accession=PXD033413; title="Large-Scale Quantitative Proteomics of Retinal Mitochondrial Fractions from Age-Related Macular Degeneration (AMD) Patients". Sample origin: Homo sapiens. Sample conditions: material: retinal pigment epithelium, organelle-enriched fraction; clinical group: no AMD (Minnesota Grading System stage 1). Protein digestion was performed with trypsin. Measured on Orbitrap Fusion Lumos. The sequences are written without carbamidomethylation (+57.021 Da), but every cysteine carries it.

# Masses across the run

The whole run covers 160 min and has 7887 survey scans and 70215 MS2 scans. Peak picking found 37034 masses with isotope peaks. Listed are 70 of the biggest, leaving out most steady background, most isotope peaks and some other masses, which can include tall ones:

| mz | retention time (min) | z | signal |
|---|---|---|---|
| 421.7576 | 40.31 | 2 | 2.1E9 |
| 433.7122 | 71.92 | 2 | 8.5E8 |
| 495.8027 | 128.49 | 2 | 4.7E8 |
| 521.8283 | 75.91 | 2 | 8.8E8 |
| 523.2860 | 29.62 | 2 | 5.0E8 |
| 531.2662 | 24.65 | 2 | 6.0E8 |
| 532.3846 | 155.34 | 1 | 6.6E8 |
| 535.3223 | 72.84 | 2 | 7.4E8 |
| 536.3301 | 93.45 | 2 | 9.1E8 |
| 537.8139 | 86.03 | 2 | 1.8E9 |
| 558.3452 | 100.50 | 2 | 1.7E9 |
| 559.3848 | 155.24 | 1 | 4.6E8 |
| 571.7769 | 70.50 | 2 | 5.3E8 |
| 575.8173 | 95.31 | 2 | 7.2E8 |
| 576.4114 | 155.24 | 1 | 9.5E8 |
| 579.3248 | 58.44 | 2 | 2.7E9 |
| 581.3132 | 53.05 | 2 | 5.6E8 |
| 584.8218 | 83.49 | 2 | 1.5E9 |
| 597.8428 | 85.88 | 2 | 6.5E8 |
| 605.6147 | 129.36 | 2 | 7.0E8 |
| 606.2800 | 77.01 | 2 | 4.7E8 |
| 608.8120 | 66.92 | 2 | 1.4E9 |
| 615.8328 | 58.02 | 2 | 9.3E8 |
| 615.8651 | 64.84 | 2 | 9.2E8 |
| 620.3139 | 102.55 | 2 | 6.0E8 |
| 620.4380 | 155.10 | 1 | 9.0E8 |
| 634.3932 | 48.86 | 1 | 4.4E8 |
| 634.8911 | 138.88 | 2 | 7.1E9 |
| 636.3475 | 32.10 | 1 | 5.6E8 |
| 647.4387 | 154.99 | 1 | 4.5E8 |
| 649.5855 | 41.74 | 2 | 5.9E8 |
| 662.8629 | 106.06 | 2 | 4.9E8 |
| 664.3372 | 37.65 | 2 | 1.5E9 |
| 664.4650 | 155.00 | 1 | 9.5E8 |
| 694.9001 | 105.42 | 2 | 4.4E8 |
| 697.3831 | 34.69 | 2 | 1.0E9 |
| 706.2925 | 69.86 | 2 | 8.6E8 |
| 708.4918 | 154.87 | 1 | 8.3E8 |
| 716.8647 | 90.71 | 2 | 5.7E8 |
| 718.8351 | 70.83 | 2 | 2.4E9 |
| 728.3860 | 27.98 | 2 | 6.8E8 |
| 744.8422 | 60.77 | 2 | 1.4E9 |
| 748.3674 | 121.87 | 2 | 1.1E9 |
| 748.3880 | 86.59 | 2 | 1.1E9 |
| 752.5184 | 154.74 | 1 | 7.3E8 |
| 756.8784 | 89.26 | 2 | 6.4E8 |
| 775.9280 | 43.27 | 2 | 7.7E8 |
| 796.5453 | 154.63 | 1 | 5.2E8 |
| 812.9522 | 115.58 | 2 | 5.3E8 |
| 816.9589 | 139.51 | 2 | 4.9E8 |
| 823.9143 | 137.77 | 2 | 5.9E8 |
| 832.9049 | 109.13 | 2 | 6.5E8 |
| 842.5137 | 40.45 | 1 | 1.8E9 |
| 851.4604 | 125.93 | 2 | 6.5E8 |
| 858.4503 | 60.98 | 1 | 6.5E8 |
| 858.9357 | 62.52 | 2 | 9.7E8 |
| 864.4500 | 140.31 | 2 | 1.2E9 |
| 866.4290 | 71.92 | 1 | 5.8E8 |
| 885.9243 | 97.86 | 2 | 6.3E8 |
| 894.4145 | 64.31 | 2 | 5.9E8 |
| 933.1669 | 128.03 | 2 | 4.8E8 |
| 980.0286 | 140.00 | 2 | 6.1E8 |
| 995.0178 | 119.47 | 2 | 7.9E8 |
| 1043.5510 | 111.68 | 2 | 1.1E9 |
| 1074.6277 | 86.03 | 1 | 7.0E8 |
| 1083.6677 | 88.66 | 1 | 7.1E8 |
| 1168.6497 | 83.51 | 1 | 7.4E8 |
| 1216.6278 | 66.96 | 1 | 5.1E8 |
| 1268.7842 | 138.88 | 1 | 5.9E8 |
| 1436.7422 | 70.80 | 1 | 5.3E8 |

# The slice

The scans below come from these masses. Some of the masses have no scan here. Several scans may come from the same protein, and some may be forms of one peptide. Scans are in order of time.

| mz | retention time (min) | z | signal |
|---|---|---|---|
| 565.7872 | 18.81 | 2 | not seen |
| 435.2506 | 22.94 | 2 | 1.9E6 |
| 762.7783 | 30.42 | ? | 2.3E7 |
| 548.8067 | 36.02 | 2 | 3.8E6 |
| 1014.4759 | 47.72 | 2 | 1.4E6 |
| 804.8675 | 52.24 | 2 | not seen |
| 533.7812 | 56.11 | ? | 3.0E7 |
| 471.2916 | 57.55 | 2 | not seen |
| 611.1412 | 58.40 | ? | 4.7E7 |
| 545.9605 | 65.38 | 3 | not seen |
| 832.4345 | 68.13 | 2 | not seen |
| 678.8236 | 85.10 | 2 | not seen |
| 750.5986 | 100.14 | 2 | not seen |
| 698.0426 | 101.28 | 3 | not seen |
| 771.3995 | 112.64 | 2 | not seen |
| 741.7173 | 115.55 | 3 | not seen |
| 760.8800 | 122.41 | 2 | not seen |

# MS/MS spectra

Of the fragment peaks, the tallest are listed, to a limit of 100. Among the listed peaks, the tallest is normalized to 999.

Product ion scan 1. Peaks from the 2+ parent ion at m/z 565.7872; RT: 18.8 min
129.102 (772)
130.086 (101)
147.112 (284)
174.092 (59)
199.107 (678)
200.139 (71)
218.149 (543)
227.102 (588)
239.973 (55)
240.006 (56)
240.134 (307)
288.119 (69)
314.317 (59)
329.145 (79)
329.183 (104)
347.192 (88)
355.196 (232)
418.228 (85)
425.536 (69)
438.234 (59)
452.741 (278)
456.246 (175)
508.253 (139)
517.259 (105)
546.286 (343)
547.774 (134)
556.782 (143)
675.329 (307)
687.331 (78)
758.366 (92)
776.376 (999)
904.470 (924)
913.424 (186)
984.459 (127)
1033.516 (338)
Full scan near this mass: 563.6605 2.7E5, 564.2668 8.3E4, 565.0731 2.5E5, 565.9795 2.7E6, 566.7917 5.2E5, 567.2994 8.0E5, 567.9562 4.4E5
Proposed peptide: PEKTEGAAEAK [firm, 99%]
Annotation: 147.112 -> y1, 218.149 -> y2, 347.192 -> y3, 418.228 -> y4, 546.286 -> y6, 675.329 -> y7, 776.376 -> y8, 904.470 -> y9, 452.741 -> y9(2+), 1033.516 -> y10, 517.259 -> y10(2+), 227.102 -> b2, 355.196 -> b3, 456.246 -> b4, 913.424 -> b9, 984.459 -> b10, 129.102 -> y1-H2O, 130.086 -> y1-NH3, 200.139 -> y2-H2O, 329.183 -> y3-H2O, 758.366 -> y8-H2O, 508.253 -> y10-H2O(2+), 438.234 -> b4-H2O, 199.107 -> a2, 556.782 -> prec-H2O(2+), 288.119 -> internal-TEG, 329.145 -> internal-EGAA

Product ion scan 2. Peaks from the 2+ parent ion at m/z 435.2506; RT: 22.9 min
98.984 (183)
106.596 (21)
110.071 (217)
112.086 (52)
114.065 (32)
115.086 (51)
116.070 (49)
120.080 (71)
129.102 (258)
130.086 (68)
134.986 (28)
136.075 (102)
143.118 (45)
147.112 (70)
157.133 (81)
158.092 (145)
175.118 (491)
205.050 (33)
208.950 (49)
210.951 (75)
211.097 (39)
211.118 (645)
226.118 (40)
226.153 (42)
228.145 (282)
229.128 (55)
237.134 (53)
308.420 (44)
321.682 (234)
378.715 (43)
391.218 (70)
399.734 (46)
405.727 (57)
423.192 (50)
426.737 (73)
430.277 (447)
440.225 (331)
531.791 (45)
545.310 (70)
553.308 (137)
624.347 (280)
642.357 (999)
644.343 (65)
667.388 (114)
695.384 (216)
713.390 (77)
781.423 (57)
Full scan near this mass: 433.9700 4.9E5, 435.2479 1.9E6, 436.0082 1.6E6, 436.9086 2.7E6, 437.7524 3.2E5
Proposed peptide: ARPDLAAR [firm, 99%]
Annotation: 175.118 -> y1, 430.277 -> y4, 545.310 -> y5, 642.357 -> y6, 321.682 -> y6(2+), 399.734 -> y7(2+), 228.145 -> b2, 440.225 -> b4, 553.308 -> b5, 624.347 -> b6, 695.384 -> b7, 158.092 -> y1-NH3, 229.128 -> y2-NH3, 391.218 -> y7-NH3(2+), 211.118 -> b2-NH3, 667.388 -> a7, 426.737 -> prec-NH3(2+), 112.086 -> immonium R-NH3

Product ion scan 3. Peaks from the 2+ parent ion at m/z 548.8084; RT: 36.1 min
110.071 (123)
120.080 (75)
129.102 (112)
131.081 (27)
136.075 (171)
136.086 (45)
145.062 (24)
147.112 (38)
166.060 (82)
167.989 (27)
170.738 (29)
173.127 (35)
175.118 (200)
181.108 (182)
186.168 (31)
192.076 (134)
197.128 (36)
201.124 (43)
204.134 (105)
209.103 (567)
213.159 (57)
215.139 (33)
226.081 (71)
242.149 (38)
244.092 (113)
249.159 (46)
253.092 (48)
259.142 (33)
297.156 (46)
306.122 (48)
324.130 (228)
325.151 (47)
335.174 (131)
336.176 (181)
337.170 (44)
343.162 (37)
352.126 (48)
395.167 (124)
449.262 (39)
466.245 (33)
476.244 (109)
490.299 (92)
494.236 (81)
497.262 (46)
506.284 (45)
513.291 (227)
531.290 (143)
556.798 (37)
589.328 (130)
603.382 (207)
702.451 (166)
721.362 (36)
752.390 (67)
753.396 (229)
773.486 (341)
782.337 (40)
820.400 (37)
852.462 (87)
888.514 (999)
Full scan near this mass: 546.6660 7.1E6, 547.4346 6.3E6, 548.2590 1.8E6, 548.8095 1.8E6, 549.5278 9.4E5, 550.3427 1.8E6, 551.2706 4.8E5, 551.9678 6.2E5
Proposed peptide: AHDAVLTLTR [firm, 99%]
Annotation: 175.118 -> y1, 490.299 -> y4, 603.382 -> y5, 702.451 -> y6, 773.486 -> y7, 888.514 -> y8, 513.291 -> y9(2+), 209.103 -> b2, 324.130 -> b3, 395.167 -> b4, 494.236 -> b5, 259.142 -> y2-NH3, 306.122 -> b3-H2O, 181.108 -> a2, 197.128 -> internal-LT-H2O, 213.159 -> internal-VL, 215.139 -> internal-LT, 253.092 -> internal-HD, 110.071 -> immonium H

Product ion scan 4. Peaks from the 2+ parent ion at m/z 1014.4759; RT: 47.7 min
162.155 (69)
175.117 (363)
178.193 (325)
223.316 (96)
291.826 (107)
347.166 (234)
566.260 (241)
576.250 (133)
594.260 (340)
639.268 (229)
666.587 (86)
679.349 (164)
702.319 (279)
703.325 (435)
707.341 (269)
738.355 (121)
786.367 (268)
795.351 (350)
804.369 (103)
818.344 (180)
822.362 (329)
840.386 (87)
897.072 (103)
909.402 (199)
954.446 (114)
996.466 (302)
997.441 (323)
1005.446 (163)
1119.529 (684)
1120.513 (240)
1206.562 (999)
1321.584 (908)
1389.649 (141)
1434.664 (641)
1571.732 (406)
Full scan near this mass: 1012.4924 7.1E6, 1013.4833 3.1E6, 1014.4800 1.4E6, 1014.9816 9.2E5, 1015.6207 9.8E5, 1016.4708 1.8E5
Proposed peptide: SGPSQHLDSPNIGVYEGDR [firm, 99%]
Annotation: 175.117 -> y1, 347.166 -> y3, 639.268 -> y5, 795.351 -> y7, 1119.529 -> y10, 1206.562 -> y11, 1321.584 -> y12, 1434.664 -> y13, 1571.732 -> y14, 786.367 -> y14(2+), 594.260 -> b6, 707.341 -> b7, 822.362 -> b8, 909.402 -> b9, 1120.513 -> b11, 1389.649 -> b14, 1005.446 -> y9-NH3, 576.250 -> b6-H2O, 804.369 -> b8-H2O, 566.260 -> a6, 679.349 -> a7

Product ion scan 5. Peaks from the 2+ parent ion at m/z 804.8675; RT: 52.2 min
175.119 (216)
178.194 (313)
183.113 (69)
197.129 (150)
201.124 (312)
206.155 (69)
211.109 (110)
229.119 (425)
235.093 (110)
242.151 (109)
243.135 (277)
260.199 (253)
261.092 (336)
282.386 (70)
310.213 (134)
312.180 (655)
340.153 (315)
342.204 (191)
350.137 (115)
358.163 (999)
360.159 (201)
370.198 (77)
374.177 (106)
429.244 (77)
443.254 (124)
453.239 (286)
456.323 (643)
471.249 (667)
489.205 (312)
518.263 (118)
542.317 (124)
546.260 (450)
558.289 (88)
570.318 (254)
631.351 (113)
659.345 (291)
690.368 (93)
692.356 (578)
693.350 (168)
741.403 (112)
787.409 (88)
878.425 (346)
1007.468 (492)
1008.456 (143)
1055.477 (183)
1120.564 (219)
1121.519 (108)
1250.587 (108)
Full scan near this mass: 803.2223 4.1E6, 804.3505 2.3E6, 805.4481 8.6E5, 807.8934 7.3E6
Proposed peptide: DIMEIEGEPAPDHR [firm, 99%]
Annotation: 175.119 -> y1, 312.180 -> y2, 692.356 -> y6, 878.425 -> y8, 1007.468 -> y9, 1120.564 -> y10, 229.119 -> b2, 360.159 -> b3, 489.205 -> b4, 211.109 -> b2-H2O, 201.124 -> a2, 374.177 -> internal-IME

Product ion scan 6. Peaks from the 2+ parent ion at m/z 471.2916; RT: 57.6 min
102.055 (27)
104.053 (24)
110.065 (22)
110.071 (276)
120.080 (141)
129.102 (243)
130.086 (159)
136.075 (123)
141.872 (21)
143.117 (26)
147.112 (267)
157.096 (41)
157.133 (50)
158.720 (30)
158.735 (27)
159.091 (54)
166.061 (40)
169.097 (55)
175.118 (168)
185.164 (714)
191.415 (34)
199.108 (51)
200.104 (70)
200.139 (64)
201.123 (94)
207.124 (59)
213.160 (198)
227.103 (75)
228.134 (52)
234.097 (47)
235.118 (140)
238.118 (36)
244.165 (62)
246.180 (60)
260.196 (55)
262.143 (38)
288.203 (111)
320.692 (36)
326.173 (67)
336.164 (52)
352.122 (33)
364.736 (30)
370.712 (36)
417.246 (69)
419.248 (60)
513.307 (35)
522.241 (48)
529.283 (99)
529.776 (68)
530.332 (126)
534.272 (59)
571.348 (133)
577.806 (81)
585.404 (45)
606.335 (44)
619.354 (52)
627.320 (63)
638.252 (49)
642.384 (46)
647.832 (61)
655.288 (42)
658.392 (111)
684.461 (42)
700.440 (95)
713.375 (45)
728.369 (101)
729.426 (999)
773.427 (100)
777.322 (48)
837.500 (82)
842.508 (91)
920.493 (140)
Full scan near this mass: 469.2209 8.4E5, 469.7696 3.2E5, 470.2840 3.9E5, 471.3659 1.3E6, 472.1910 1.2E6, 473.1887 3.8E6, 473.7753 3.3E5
Proposed peptide: VIAQLEIR [firm, 99%]
Annotation: 175.118 -> y1, 288.203 -> y2, 417.246 -> y3, 530.332 -> y4, 658.392 -> y5, 729.426 -> y6, 842.508 -> y7, 213.160 -> b2, 513.307 -> y4-NH3, 320.692 -> y5-H2O(2+), 185.164 -> a2, 102.055 -> immonium E
Apparently also in the isolation window: VGTPHFMAPEVVK [z=3] - 147.112 -> y1, 157.096 -> b2, 246.180 -> y2, 571.348 -> y5, 642.384 -> y6, 773.427 -> y7, 920.493 -> y8

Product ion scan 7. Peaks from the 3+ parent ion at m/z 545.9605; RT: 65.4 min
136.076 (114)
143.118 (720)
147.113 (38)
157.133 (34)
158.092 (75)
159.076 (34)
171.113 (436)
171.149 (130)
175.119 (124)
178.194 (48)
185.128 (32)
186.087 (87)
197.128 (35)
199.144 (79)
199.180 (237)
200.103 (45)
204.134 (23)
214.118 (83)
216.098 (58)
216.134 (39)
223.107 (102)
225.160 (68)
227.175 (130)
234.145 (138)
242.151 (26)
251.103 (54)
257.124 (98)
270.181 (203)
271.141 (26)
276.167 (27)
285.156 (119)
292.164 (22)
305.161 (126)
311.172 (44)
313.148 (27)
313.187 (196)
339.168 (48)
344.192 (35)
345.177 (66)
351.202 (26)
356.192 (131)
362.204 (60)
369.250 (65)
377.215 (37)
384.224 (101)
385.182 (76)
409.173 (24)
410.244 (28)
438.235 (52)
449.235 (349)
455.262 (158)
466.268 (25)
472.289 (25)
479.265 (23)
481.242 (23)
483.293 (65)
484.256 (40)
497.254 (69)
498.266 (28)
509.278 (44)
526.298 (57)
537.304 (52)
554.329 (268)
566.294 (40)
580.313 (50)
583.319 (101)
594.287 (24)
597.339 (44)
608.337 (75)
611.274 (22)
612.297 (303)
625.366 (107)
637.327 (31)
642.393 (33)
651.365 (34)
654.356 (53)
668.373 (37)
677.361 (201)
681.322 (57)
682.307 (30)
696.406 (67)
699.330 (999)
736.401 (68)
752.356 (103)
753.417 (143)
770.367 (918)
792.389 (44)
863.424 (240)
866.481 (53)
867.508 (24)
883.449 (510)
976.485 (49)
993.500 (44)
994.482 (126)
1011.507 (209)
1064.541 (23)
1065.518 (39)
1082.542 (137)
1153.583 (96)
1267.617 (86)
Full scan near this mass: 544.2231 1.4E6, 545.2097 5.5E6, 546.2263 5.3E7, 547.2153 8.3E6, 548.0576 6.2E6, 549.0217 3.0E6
Proposed peptide: AVVVNAAQLASYSQSK [firm, 99%]
Annotation: 147.113 -> y1, 234.145 -> y2, 362.204 -> y3, 449.235 -> y4, 612.297 -> y5, 699.330 -> y6, 770.367 -> y7, 883.449 -> y8, 1011.507 -> y9, 1082.542 -> y10, 1153.583 -> y11, 1267.617 -> y12, 171.113 -> b2, 270.181 -> b3, 369.250 -> b4, 483.293 -> b5, 554.329 -> b6, 625.366 -> b7, 753.417 -> b8, 216.134 -> y2-H2O, 344.192 -> y3-H2O, 345.177 -> y3-NH3, 594.287 -> y5-H2O, 681.322 -> y6-H2O, 682.307 -> y6-NH3, 752.356 -> y7-H2O, 993.500 -> y9-H2O, 994.482 -> y9-NH3, 497.254 -> y9-H2O(2+), 1064.541 -> y10-H2O, 1065.518 -> y10-NH3, 466.268 -> b5-NH3, 537.304 -> b6-NH3, 608.337 -> b7-NH3, 736.401 -> b8-NH3, 143.118 -> a2, 157.133 -> internal-LA-CO, 158.092 -> internal-NA-CO, 159.076 -> internal-AS, 171.149 -> internal-VV-CO, 185.128 -> internal-LA, 186.087 -> internal-NA, 199.144 -> internal-VV, 200.103 -> internal-AQ, 214.118 -> internal-VN, 216.098 -> internal-SQ, 223.107 -> internal-SY-CO, 242.151 -> internal-QL, 251.103 -> internal-SY, 257.124 -> internal-NAA, 271.141 -> internal-AAQ, 285.156 -> internal-VNA, 313.187 -> internal-VVN, 356.192 -> internal-VNAA, 384.224 -> internal-VVNA, 385.182 -> internal-NAAQ, 409.173 -> internal-ASYS, 136.076 -> immonium Y

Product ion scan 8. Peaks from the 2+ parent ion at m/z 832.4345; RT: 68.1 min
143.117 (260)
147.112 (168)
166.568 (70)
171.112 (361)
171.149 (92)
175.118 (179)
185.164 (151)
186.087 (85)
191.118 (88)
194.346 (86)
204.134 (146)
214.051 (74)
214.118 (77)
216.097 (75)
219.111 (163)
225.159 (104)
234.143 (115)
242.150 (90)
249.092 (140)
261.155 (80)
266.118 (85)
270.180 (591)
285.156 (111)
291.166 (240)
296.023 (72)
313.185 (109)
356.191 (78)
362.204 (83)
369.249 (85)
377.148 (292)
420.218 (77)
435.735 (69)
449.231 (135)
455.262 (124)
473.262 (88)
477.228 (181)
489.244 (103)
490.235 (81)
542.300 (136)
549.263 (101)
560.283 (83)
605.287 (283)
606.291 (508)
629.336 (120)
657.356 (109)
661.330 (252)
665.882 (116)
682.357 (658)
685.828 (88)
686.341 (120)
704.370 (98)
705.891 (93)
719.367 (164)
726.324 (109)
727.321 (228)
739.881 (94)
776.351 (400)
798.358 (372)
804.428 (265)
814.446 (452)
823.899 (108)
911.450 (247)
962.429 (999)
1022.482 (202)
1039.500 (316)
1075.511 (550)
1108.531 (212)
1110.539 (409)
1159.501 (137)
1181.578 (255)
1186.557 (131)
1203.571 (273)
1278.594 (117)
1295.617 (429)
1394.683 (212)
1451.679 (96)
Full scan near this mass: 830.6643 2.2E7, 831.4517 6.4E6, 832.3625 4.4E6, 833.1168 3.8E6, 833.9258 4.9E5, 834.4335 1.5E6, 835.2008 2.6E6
Against scan 7, the neutral mass is about 27.99 Da heavier. The peaks in common include scan 7's b2, b3, b4, y1, y2 and y3. Shifted by that mass: scan 7's y4 to 477.228, y6 to 727.321, y7 to 798.358, y8 to 911.450, y9 to 1039.500.
Proposed peptide: AVVVNAAQLASYS[Formyl]QSK [tentative, 60%] or AVVVNAAQLAS[Formyl]YSQSK [speculative, 30%]
These differ only in where the modification sits.
Annotation for the leading candidate: 147.112 -> y1, 234.143 -> y2, 362.204 -> y3, 477.228 -> y4, 727.321 -> y6, 798.358 -> y7, 911.450 -> y8, 1039.500 -> y9, 1110.539 -> y10, 1181.578 -> y11, 1295.617 -> y12, 1394.683 -> y13, 171.112 -> b2, 270.180 -> b3, 369.249 -> b4, 1022.482 -> y9-NH3, 1278.594 -> y12-NH3, 143.117 -> a2, 285.156 -> internal-VNA, 313.185 -> internal-VVN, 356.191 -> internal-VNAA

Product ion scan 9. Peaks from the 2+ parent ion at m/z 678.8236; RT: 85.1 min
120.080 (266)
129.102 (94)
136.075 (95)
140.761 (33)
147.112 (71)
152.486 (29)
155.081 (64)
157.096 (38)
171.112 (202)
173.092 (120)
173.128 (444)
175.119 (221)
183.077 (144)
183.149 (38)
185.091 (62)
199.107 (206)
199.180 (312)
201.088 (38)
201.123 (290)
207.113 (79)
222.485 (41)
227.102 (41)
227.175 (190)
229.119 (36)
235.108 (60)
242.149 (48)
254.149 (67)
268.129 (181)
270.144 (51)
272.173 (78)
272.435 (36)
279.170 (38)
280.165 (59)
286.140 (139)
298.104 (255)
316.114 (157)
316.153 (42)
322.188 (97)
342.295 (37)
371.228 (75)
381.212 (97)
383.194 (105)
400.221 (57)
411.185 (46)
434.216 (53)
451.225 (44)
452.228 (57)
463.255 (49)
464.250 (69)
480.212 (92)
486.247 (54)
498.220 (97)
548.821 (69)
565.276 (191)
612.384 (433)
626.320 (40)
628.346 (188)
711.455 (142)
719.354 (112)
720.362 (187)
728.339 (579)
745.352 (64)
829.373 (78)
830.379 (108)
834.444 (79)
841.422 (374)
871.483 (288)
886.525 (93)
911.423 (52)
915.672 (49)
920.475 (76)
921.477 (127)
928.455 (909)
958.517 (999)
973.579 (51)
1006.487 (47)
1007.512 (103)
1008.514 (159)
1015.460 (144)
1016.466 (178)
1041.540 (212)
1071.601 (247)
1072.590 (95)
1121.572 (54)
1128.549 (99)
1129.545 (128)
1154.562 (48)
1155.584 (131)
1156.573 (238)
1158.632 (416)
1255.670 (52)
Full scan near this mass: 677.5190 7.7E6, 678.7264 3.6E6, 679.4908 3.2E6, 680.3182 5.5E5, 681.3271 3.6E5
Proposed peptide: EADLSLYNEFR [firm, 99%]
Annotation: 175.119 -> y1, 322.188 -> y2, 451.225 -> y3, 565.276 -> y4, 728.339 -> y5, 841.422 -> y6, 928.455 -> y7, 1041.540 -> y8, 1156.573 -> y9, 201.088 -> b2, 316.114 -> b3, 911.423 -> y7-NH3, 183.077 -> b2-H2O, 298.104 -> b3-H2O, 411.185 -> b4-H2O, 498.220 -> b5-H2O, 173.092 -> a2, 316.153 -> internal-DLS, 120.080 -> immonium F, 136.075 -> immonium Y

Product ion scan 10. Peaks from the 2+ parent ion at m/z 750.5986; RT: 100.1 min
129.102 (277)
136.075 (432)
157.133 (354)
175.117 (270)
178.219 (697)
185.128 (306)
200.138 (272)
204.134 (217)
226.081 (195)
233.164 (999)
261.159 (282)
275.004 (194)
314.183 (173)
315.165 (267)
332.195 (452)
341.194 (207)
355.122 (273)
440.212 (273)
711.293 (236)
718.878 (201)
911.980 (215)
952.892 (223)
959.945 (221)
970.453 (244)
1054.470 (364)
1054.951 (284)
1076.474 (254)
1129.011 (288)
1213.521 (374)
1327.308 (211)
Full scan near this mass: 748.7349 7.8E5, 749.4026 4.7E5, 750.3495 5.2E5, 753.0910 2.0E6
Proposed peptide: no confident match

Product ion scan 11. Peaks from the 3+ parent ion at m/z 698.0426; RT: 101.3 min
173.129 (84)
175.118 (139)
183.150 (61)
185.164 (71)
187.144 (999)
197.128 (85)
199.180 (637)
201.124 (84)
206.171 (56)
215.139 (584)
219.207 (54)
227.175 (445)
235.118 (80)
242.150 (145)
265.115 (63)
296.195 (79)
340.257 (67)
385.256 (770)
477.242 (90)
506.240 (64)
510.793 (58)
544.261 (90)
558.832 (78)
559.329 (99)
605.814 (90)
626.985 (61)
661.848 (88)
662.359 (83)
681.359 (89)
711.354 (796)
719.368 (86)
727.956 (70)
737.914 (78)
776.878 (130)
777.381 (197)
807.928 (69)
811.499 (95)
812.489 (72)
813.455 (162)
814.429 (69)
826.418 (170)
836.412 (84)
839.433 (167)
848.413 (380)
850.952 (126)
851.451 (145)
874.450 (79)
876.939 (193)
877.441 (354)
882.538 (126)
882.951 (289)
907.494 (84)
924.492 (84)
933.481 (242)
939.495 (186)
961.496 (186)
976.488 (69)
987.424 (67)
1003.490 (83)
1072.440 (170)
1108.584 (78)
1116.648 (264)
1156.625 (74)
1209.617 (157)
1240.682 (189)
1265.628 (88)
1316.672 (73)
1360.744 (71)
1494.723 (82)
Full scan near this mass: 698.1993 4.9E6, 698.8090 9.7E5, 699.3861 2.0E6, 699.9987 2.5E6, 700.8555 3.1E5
Proposed peptide: IILTVDDITFLHPHGGTSR [firm, 99%]
Annotation: 175.118 -> y1, 477.242 -> y5, 711.354 -> y7, 848.413 -> y8, 961.496 -> y9, 1209.617 -> y11, 661.848 -> y12(2+), 719.368 -> y13(2+), 776.878 -> y14(2+), 826.418 -> y15(2+), 876.939 -> y16(2+), 933.481 -> y17(2+), 227.175 -> b2, 340.257 -> b3, 199.180 -> a2, 777.381 -> y14(2+) isotope, 877.441 -> y16(2+) isotope

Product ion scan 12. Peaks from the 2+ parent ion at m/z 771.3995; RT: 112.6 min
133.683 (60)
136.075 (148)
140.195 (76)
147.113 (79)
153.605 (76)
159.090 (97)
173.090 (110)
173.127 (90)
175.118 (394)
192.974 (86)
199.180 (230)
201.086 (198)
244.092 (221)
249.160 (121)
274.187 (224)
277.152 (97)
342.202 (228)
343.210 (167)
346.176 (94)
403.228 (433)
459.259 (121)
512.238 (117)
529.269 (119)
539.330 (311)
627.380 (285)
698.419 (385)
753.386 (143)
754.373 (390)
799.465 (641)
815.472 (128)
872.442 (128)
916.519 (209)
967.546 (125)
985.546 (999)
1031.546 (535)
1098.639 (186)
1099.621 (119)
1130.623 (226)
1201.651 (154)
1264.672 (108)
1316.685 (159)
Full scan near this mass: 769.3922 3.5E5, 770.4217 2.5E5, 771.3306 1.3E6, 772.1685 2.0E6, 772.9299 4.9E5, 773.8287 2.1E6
Proposed peptide: AEDQLWTAPELLR [firm, 99%]
Annotation: 175.118 -> y1, 627.380 -> y5, 698.419 -> y6, 799.465 -> y7, 985.546 -> y8, 201.086 -> b2, 173.090 -> a2, 159.090 -> immonium W

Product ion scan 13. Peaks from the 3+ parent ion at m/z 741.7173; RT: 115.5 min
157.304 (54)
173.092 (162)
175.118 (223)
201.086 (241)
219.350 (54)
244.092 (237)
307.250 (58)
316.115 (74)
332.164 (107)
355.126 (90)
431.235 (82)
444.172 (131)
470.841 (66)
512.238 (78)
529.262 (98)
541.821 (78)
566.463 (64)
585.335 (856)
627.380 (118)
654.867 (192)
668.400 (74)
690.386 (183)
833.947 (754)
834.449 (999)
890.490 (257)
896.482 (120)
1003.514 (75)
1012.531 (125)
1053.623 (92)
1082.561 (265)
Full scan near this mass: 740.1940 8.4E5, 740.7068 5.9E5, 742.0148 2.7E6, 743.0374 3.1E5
Proposed peptide: AEDQLWTAPELLRDPALER [firm, 99%]
Annotation: 175.118 -> y1, 585.335 -> y5, 541.821 -> y9(2+), 654.867 -> y11(2+), 690.386 -> y12(2+), 833.947 -> y14(2+), 890.490 -> y15(2+), 201.086 -> b2, 316.115 -> b3, 444.172 -> b4, 1003.514 -> y17-NH3(2+), 173.092 -> a2, 244.092 -> internal-DQ, 834.449 -> y14(2+) isotope

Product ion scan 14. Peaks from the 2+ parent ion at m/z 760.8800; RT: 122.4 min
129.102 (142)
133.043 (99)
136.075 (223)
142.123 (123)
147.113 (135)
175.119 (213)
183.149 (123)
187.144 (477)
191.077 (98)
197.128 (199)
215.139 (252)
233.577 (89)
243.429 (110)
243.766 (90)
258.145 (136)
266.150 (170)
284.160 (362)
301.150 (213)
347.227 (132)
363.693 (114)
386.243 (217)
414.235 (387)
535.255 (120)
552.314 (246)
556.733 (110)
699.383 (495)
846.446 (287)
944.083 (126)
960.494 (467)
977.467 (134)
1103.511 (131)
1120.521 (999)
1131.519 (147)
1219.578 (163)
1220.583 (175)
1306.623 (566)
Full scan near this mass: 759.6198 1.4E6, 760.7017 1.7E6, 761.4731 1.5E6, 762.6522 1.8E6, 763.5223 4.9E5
Proposed peptide: ITSVCNFFTYIR [firm, 99%]
Annotation: 175.119 -> y1, 552.314 -> y4, 699.383 -> y5, 846.446 -> y6, 960.494 -> y7, 1120.521 -> y8, 1306.623 -> y10, 215.139 -> b2, 197.128 -> b2-H2O, 284.160 -> b3-H2O, 187.144 -> a2, 133.043 -> immonium C(cam), 136.075 -> immonium Y

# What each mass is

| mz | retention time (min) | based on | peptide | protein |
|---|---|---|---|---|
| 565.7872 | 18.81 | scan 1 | PEKTEGAAEAK | BASP1 |
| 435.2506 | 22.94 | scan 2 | ARPDLAAR | GUCY2D |
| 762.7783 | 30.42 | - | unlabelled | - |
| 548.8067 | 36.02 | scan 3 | AHDAVLTLTR | GUCY2D |
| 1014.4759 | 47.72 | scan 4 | SGPSQHLDSPNIGVYEGDR | GUCY2D |
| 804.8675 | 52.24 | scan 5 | DIMEIEGEPAPDHR | MACF1 |
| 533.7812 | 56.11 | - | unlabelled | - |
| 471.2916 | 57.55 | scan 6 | VIAQLEIR | MACF1 |
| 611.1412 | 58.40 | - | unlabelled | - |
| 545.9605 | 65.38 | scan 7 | AVVVNAAQLASYSQSK | SLC25A11 |
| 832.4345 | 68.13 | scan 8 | AVVVNAAQLASYS[Formyl]QSK (site uncertain) | SLC25A11 |
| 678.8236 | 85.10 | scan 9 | EADLSLYNEFR | RAB3IP |
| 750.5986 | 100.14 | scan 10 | unlabelled | - |
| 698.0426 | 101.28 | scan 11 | IILTVDDITFLHPHGGTSR | GUCY2D |
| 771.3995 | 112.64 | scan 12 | AEDQLWTAPELLR | GUCY2D |
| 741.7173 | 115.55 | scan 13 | AEDQLWTAPELLRDPALER | GUCY2D |
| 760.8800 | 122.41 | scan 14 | ITSVCNFFTYIR | RAB3IP |

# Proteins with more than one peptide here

- Scans 2, 3, 4, 11, 12 and 13: 6 peptides of Retinal guanylyl cyclase 1 (GUCY2D, Q02846). These scans cover residues 71-78, 304-313, 503-521, 541-559 and 703-721 of its 1103 residues.
- Scans 5 and 6: 2 peptides of Microtubule-actin cross-linking factor 1, isoforms 1/2/3/4/5 (MACF1, Q9UPN3). These scans cover residues 1259-1266 and 4067-4080 of its 7388 residues.
- Scans 9 and 14: 2 peptides of Rab-3A-interacting protein (RAB3IP, Q96QF0). These scans cover residues 312-322 and 427-438 of its 476 residues.